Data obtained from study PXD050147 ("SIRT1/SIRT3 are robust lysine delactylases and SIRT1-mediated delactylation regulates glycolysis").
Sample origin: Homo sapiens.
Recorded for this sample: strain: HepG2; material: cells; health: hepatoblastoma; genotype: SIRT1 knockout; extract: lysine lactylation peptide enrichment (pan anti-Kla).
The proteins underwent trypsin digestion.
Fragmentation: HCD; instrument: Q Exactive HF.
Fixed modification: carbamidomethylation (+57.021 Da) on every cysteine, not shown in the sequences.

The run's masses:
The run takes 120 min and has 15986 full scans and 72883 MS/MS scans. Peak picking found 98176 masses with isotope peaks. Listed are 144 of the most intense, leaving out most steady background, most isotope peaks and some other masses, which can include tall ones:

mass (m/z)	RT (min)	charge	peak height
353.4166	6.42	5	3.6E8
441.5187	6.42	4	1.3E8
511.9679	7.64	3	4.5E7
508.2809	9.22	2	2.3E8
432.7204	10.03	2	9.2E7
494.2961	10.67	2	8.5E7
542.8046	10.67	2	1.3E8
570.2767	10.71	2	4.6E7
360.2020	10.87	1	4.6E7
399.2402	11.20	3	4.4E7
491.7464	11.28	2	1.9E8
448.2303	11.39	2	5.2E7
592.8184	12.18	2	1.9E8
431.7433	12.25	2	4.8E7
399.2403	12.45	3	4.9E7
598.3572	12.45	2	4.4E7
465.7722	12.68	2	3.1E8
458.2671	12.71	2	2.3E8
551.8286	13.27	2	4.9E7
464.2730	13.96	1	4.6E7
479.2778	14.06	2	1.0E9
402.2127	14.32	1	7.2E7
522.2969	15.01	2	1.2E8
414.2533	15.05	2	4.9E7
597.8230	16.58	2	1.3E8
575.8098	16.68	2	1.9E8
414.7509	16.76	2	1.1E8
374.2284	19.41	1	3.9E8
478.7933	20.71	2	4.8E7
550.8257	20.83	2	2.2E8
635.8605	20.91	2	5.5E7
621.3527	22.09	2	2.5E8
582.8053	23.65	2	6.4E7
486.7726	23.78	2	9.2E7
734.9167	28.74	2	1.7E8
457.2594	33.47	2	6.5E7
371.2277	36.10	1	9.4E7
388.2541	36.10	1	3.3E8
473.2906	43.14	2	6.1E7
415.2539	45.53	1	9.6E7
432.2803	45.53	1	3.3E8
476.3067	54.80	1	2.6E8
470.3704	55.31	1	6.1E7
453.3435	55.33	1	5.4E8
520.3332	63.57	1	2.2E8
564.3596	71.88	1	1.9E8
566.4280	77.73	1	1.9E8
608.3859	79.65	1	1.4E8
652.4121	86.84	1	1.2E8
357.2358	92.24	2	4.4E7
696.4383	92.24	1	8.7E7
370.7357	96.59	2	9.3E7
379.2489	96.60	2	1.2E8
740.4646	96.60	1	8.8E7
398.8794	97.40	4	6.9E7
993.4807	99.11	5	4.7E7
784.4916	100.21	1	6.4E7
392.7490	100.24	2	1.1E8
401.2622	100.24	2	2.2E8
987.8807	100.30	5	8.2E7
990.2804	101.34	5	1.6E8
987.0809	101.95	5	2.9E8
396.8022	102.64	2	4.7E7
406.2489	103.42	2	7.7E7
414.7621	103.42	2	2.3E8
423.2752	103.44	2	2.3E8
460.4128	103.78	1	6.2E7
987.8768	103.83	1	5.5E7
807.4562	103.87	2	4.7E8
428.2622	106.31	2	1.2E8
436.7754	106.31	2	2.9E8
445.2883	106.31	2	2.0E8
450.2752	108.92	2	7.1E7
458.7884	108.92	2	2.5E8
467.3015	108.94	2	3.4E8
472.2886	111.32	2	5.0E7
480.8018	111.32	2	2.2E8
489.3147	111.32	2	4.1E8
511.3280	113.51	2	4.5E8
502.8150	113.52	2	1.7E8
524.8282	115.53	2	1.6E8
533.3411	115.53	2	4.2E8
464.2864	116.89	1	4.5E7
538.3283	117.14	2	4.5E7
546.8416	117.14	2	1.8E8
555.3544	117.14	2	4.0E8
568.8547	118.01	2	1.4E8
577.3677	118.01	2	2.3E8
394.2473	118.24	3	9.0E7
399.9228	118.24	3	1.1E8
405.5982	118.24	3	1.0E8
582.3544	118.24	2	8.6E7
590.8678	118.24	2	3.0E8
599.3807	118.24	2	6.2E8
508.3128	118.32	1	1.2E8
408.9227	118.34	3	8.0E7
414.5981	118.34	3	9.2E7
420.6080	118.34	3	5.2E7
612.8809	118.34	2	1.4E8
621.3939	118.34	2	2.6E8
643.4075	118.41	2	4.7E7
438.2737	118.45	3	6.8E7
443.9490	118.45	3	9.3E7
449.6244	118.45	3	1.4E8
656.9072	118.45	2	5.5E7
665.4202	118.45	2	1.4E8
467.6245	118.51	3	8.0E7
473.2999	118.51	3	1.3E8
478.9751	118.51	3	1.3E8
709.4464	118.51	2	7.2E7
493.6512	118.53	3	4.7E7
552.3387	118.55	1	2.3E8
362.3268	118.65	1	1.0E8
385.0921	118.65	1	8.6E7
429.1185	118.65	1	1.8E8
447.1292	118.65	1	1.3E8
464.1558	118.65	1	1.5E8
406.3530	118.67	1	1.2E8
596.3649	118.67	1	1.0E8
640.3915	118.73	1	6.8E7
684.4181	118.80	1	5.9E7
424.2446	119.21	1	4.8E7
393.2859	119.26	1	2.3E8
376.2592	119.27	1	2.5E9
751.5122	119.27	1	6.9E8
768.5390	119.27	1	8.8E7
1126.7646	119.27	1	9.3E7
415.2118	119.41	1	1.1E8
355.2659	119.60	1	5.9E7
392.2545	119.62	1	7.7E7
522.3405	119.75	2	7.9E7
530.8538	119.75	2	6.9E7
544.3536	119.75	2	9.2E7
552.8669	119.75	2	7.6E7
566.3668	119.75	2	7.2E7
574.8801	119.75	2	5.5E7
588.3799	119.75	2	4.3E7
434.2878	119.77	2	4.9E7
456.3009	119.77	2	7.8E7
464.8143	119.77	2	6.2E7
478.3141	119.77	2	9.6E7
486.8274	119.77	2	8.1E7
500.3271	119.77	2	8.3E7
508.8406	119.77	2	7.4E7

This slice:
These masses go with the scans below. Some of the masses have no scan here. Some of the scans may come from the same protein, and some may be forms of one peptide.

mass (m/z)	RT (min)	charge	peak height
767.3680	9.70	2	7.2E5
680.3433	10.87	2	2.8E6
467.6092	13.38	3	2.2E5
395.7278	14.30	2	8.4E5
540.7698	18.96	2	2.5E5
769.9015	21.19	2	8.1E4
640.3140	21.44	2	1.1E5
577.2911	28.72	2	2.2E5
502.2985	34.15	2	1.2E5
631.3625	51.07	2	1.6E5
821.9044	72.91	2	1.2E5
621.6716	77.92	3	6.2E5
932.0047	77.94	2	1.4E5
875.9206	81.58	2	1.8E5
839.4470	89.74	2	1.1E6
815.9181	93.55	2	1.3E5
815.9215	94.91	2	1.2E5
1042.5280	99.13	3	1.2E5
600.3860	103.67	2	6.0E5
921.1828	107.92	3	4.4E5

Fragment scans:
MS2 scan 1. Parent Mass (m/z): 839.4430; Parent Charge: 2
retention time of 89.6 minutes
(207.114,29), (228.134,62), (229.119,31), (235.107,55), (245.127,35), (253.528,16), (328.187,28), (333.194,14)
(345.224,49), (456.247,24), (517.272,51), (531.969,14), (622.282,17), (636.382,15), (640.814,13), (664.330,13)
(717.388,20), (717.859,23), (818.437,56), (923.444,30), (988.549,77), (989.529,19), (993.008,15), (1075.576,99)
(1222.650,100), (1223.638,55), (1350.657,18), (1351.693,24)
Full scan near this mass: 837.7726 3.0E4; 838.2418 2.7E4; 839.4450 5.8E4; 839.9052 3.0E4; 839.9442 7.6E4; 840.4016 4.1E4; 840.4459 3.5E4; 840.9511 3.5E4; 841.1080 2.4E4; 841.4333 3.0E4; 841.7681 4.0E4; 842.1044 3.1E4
Match: LDVQFSGLTK(+72.02)GDAVR, probability 75%
Annotated peaks: 207.114 -> internal FS-CO, 228.134 -> internal VQ, 229.119 -> b2, 235.107 -> internal FS, 328.187 -> b3, 345.224 -> y3, 456.247 -> b4, 517.272 -> y5, 717.388 -> y6, 818.437 -> y7, 988.549 -> y9, 1075.576 -> y10, 1222.650 -> y11

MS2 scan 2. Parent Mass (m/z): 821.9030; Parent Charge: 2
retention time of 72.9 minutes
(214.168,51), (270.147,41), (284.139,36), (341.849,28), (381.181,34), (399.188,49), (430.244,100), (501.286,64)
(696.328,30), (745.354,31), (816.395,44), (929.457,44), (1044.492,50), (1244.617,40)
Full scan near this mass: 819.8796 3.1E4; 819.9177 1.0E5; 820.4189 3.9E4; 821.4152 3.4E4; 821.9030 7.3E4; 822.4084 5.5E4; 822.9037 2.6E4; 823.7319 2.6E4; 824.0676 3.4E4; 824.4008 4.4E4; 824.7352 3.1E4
Match: PATEK(+72.02)DLAEDAPWK, probability 90%
Annotated peaks: 270.147 -> b3, 284.139 -> internal PW, 381.181 -> b4-H2O, 399.188 -> b4, 430.244 -> y3, 501.286 -> y4, 696.328 -> b6-H2O, 745.354 -> y6, 816.395 -> y7, 929.457 -> y8, 1044.492 -> y9, 1244.617 -> y10

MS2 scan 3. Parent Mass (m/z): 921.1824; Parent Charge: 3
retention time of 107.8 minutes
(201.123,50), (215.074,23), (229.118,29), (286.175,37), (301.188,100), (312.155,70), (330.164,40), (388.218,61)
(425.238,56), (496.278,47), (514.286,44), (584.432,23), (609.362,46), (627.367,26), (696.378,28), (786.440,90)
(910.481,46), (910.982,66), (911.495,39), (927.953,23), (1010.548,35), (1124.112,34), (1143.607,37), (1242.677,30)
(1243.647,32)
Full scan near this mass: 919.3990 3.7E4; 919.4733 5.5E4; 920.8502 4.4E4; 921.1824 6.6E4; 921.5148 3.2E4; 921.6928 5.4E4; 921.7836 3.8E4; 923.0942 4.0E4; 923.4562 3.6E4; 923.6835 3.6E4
Match: EVTLALLSLPETHLVTQQPTK(+72.02)SPGK via the M+2 peak, probability 40%
Annotated peaks: 201.123 -> a2, 229.118 -> b2, 286.175 -> internal TLA, 301.188 -> y3, 312.155 -> b3-H2O, 330.164 -> b3, 388.218 -> y4, 425.238 -> b4-H2O, 496.278 -> b5-H2O, 514.286 -> b5, 609.362 -> b6-H2O, 627.367 -> b6, 786.440 -> y7, 910.481 -> y16++, 910.982 -> y16++ isotope, 1010.548 -> y18++, 1143.607 -> y10, 1242.677 -> y11

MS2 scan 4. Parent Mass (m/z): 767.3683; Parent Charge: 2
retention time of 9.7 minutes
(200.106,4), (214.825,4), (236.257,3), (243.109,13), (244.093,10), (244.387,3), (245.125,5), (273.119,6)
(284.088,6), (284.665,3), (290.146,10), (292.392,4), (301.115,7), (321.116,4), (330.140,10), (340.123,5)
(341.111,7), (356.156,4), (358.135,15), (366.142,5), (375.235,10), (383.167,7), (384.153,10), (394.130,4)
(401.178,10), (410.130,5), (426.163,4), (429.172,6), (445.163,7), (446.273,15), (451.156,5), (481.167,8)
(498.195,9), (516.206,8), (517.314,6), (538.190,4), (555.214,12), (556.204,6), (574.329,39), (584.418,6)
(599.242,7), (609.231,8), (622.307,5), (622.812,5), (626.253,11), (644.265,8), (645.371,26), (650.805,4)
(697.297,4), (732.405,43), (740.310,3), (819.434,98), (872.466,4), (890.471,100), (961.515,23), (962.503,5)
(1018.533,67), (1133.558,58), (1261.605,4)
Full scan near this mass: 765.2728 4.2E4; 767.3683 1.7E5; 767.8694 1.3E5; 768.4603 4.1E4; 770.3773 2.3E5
Match: ASGGQDGAASSAGAAK(+72.02)R, probability 75%
Annotated peaks: 243.109 -> internal GGQ, 244.093 -> internal QD, 245.125 -> a4, 273.119 -> b4, 301.115 -> internal GQD, 330.140 -> internal SGGQ, 358.135 -> internal GGQD, 375.235 -> y2, 383.167 -> b5-H2O, 384.153 -> b5-NH3, 401.178 -> b5, 446.273 -> y3, 498.195 -> b6-H2O, 516.206 -> b6, 517.314 -> y4, 555.214 -> b7-H2O, 556.204 -> b7-NH3, 574.329 -> y5, 622.307 -> y13-H2O++, 622.812 -> y13-H2O++ isotope, 626.253 -> b8-H2O, 644.265 -> b8, 645.371 -> y6, 650.805 -> y14-H2O++, 697.297 -> b9-H2O, 732.405 -> y7, 819.434 -> y8, 872.466 -> y9-H2O, 890.471 -> y9, 961.515 -> y10, 1018.533 -> y11, 1133.558 -> y12, 1261.605 -> y13

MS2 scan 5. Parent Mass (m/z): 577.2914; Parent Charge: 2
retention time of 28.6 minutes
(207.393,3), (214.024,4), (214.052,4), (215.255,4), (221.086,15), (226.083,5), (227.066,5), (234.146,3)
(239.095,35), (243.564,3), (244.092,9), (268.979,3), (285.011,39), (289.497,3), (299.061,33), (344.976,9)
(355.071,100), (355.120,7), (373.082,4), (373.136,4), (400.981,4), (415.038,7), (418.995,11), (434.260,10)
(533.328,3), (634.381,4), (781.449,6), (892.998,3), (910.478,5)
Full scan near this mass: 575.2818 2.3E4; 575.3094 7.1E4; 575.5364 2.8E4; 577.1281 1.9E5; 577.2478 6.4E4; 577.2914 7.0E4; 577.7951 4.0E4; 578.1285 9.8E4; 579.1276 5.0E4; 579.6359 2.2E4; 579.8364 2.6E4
Match: DQEFTVK(+72.02)SK, probability 75%
Annotated peaks: 226.083 -> b2-H2O, 227.066 -> b2-NH3, 234.146 -> y2, 244.092 -> b2, 355.120 -> b3-H2O, 373.136 -> b3, 434.260 -> y3, 533.328 -> y4, 634.381 -> y5, 781.449 -> y6, 910.478 -> y7

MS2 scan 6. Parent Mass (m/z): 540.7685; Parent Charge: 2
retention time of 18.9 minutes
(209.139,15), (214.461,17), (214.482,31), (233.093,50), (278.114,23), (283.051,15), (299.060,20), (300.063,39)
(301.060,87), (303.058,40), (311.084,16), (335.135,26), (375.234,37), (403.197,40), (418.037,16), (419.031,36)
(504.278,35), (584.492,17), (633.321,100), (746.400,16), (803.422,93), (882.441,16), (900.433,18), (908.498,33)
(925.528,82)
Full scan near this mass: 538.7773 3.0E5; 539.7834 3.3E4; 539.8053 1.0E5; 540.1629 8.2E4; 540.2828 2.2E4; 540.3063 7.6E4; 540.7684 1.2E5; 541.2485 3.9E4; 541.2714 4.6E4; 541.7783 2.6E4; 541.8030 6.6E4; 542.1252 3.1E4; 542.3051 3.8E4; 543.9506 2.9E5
Match: YNGLEEK(+72.02)R, probability 90%
Annotated peaks: 278.114 -> b2, 335.135 -> b3, 375.234 -> y2, 504.278 -> y3, 633.321 -> y4, 746.400 -> y5, 803.422 -> y6, 900.433 -> y7-NH3

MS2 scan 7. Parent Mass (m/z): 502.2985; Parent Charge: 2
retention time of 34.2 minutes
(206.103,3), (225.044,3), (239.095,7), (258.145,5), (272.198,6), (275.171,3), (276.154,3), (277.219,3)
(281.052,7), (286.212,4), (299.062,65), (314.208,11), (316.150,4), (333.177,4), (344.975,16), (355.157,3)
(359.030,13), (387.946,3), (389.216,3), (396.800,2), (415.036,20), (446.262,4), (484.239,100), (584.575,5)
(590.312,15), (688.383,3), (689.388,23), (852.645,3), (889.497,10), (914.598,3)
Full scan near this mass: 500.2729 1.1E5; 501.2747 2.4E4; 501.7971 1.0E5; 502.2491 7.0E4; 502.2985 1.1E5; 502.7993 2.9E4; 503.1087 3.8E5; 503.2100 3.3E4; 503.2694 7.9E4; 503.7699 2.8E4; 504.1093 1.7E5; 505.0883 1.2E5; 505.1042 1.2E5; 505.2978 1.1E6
Match: IK(+72.02)VSGLGEK via the M+1 peak, probability 90%
Annotated peaks: 258.145 -> y2-H2O, 276.154 -> y2, 286.212 -> a2, 314.208 -> b2, 316.150 -> y3-NH3, 333.177 -> y3, 446.262 -> y4, 590.312 -> y6, 689.388 -> y7, 889.497 -> y8

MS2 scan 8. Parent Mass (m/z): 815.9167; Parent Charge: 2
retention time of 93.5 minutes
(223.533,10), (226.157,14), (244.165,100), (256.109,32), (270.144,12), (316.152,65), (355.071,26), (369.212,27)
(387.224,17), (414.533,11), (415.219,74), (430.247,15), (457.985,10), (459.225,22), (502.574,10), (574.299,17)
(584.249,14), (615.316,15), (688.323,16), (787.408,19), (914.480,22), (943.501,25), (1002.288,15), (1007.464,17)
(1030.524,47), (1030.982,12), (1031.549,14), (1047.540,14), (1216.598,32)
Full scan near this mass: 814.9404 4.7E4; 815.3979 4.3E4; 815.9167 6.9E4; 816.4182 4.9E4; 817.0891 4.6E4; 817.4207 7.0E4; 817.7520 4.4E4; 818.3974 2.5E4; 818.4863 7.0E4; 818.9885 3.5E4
Match: K(+72.02)DVWSSIQGQWPK, probability 90%
Annotated peaks: 226.157 -> y2-H2O, 244.165 -> y2, 316.152 -> b2, 387.224 -> a3, 415.219 -> b3, 430.247 -> y3, 615.316 -> y5, 688.323 -> b5, 943.501 -> y8, 1030.524 -> y9, 1216.598 -> y10

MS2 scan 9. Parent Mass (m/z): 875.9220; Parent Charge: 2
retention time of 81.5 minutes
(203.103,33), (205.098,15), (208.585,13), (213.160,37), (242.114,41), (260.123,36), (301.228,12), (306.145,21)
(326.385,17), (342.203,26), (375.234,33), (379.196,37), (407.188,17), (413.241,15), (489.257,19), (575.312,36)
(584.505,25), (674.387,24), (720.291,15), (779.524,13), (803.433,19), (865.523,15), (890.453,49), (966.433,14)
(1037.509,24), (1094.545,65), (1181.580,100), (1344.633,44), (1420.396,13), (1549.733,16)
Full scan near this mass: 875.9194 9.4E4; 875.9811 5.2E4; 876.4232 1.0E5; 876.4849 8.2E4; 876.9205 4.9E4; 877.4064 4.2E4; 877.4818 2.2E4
Match: TTGFYSGFSEVAEK(+72.02)R, probability 90%
Annotated peaks: 203.103 -> b2, 205.098 -> internal GF, 242.114 -> b3-H2O, 260.123 -> b3, 306.145 -> internal TGF, 375.234 -> y2, 379.196 -> a4, 407.188 -> b4, 575.312 -> y4, 674.387 -> y5, 803.433 -> y6, 890.453 -> y7, 1037.509 -> y8, 1094.545 -> y9, 1181.580 -> y10, 1344.633 -> y11

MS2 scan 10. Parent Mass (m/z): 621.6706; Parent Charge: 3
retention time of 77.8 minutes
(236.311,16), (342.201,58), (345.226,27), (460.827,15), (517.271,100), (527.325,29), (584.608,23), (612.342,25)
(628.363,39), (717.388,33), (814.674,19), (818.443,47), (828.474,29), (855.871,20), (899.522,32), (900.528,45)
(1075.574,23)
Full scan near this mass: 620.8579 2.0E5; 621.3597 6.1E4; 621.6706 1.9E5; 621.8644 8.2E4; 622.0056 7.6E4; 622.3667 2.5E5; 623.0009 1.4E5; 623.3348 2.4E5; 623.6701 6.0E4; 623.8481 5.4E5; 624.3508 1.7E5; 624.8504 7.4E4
Match: GKLDVQFSGLTK(+72.02)GDAVR, probability 40%
Annotated peaks: 345.226 -> y3, 517.271 -> y5, 717.388 -> y6, 818.443 -> y7, 1075.574 -> y10

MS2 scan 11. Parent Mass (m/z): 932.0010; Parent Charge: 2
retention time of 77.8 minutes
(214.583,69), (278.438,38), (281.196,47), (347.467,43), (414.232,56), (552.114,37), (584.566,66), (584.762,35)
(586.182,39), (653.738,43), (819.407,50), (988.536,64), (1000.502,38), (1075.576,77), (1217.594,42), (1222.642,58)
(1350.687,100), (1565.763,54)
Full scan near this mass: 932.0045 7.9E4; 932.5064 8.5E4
Match: GKLDVQFSGLTK(+72.02)GDAVR, probability 35%
Annotated peaks: 281.196 -> b3-H2O, 414.232 -> b4, 988.536 -> y9, 1075.576 -> y10, 1222.642 -> y11, 1350.687 -> y12

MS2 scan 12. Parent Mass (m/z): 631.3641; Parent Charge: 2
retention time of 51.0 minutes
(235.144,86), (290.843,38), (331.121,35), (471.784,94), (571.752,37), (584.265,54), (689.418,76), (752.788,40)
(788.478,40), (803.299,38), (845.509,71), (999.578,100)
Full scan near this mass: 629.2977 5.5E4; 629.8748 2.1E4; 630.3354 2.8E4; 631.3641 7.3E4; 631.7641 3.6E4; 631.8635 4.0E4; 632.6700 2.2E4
Match: VYGPGVAK(+72.02)TGLK, probability 30%; VYGPGVAKTGLK(+72.02), probability 10%
Positional isomers that this scan does not fully resolve.
Annotated peaks (top candidate): 235.144 -> a2, 471.784 -> y9++, 689.418 -> y6, 788.478 -> y7, 845.509 -> y8, 999.578 -> y10

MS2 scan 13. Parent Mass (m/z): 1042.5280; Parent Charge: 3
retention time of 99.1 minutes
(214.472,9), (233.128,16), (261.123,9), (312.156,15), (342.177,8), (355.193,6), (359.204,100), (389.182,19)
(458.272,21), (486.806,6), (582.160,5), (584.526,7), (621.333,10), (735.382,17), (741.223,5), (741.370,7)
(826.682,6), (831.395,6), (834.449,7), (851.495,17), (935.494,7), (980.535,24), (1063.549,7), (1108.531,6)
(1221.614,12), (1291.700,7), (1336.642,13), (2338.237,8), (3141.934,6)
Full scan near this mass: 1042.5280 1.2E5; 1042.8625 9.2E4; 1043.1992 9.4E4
Match: VQGPK(+72.02)GLVEPVDVVDNADGTQTVNYVPSR, probability 40%
Annotated peaks: 312.156 -> internal PVD, 342.177 -> y3-NH3, 359.204 -> y3, 458.272 -> y4, 621.333 -> y5, 735.382 -> y6, 834.449 -> y7, 851.495 -> b8, 935.494 -> y8, 980.535 -> b9, 1063.549 -> y9, 1221.614 -> y11, 1291.700 -> b12, 1336.642 -> y12

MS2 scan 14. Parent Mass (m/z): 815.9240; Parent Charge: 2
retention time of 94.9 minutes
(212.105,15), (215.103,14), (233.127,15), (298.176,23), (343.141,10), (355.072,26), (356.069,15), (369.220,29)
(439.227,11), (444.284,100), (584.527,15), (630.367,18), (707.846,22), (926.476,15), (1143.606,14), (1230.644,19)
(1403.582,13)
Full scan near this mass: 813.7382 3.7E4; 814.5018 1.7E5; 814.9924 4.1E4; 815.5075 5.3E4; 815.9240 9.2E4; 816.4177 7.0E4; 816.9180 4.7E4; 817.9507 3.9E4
Match: DVWSSIQGQWPK(+72.02)K, probability 35%
Annotated peaks: 215.103 -> b2, 298.176 -> internal PK(+72.02), 444.284 -> y3, 630.367 -> y4, 926.476 -> y7-NH3, 1143.606 -> y9, 1230.644 -> y10

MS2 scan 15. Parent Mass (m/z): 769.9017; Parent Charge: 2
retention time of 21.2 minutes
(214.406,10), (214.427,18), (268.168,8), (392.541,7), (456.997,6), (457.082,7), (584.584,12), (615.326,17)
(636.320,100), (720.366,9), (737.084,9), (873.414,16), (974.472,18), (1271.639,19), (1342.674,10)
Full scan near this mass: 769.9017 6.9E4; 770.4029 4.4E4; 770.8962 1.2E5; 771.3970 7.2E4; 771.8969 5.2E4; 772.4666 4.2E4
Match: VPAPK(+72.02)TSGNPANSAR, probability 40%
Annotated peaks: 268.168 -> b3, 615.326 -> y6, 636.320 -> y12++, 720.366 -> y14++, 873.414 -> y9, 974.472 -> y10, 1271.639 -> y12, 1342.674 -> y13

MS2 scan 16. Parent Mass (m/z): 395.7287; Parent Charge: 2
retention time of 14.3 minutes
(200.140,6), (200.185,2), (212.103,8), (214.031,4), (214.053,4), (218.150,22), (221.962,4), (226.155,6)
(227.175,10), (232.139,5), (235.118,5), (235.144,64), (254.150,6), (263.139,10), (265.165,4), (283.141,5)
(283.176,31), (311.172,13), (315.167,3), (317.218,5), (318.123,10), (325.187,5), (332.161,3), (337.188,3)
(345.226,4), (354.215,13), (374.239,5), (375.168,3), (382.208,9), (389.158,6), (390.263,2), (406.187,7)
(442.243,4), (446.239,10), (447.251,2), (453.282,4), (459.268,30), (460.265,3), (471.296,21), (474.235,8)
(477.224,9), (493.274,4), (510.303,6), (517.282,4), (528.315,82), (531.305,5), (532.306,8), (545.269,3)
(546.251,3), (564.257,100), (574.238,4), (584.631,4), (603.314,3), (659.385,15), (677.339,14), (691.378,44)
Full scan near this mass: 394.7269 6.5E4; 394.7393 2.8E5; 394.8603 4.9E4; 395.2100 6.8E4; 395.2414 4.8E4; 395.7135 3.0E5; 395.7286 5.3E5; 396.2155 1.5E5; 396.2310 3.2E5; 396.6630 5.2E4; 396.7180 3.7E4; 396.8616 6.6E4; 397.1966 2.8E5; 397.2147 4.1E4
Match: VYGPGVAK, probability 99%
Annotated peaks: 200.140 -> y2-H2O, 212.103 -> internal GPG, 218.150 -> y2, 235.144 -> a2, 254.150 -> internal PGV, 263.139 -> b2, 311.172 -> internal GPGV, 317.218 -> y3, 325.187 -> internal PGVA, 374.239 -> y4, 375.168 -> internal YGPG, 446.239 -> a5, 471.296 -> y5, 474.235 -> b5, 528.315 -> y6, 691.378 -> y7

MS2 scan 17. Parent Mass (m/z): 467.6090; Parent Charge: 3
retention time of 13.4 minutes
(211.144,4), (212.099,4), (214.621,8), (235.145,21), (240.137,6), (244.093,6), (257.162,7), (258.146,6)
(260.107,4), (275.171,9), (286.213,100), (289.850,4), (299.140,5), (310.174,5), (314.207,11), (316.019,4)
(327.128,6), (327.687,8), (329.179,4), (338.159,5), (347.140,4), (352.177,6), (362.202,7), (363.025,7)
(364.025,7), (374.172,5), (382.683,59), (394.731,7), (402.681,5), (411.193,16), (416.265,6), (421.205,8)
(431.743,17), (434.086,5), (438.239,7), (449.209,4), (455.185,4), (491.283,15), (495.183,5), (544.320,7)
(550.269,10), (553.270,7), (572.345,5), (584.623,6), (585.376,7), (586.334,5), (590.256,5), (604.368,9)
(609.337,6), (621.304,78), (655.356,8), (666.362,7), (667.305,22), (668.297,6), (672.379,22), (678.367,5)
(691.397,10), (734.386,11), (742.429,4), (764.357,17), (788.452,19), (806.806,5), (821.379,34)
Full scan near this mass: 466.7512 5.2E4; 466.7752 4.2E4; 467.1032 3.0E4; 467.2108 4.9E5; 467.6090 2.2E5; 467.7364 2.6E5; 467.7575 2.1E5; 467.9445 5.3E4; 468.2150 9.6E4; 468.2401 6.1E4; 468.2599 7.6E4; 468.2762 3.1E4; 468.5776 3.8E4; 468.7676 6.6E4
Match: KENIKPSLGSK(+72.02)K, probability 35%
Annotated peaks: 240.137 -> b2-H2O, 258.146 -> b2, 394.731 -> y7++, 491.283 -> y4, 572.345 -> y10++, 604.368 -> y5, 691.397 -> y6, 788.452 -> y7

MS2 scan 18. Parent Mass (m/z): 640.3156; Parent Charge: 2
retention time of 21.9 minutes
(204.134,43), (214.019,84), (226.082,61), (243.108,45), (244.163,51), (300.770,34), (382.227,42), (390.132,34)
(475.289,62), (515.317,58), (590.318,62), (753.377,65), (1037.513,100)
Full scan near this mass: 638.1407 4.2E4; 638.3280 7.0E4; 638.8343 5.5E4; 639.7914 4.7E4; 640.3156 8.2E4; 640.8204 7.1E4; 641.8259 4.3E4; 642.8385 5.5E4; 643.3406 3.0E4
Match: NQGNLYDK(+72.02)AGK, probability 90%
Annotated peaks: 204.134 -> y2, 226.082 -> b2-NH3, 243.108 -> b2, 475.289 -> y4, 590.318 -> y5, 753.377 -> y6, 1037.513 -> y9

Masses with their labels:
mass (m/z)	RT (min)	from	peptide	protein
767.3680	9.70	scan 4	ASGGQDGAASSAGAAK(+72.02)R (uncertain)	URB1, if the peptide is right
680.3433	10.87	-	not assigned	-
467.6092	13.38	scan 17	KENIKPSLGSK(+72.02)K (only a guess)	ARID4B, if the peptide is right
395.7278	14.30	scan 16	VYGPGVAK	FLNA
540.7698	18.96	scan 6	YNGLEEK(+72.02)R	ARID4B
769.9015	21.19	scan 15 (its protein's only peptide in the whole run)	VPAPK(+72.02)TSGNPANSAR (only a guess)	CLASP2, if the peptide is right (rests on one peptide)
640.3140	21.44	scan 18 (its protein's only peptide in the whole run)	NQGNLYDK(+72.02)AGK	STT3B (rests on one peptide)
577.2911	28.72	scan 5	DQEFTVK(+72.02)SK (uncertain)	FLNA, if the peptide is right
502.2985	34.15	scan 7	IK(+72.02)VSGLGEK via the M+1 peak	FLNA
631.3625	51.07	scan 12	VYGPGVAK(+72.02)TGLK (only a guess)	FLNA, if the peptide is right
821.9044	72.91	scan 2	PATEK(+72.02)DLAEDAPWK	FLNA
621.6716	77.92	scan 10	GKLDVQFSGLTK(+72.02)GDAVR (only a guess)	FLNA, if the peptide is right
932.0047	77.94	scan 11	GKLDVQFSGLTK(+72.02)GDAVR (only a guess)	FLNA, if the peptide is right
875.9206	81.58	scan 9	TTGFYSGFSEVAEK(+72.02)R	ARID4B
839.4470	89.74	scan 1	LDVQFSGLTK(+72.02)GDAVR (uncertain)	FLNA, if the peptide is right
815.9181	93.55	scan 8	K(+72.02)DVWSSIQGQWPK	ARID4B
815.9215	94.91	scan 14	DVWSSIQGQWPK(+72.02)K (only a guess)	ARID4B, if the peptide is right
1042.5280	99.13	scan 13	VQGPK(+72.02)GLVEPVDVVDNADGTQTVNYVPSR (only a guess)	FLNA, if the peptide is right
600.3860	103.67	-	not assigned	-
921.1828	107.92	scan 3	EVTLALLSLPETHLVTQQPTK(+72.02)SPGK via the M+2 peak (only a guess)	URB1, if the peptide is right

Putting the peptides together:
- Scans 2, 7 and 16: 3 peptides of Filamin-A (FLNA, P21333). These scans cover residues 29-42, 774-781 and 974-982 of its 2647 residues. Scans 1, 5, 10, 11, 12 and 13 may belong here too.
- Scans 6, 8 and 9: 3 peptides of AT-rich interactive domain-containing protein 4B (ARID4B, Q4LE39). These scans cover residues 879-886, 891-905 and 925-937 of its 1312 residues. Scans 14 and 17 may belong here too.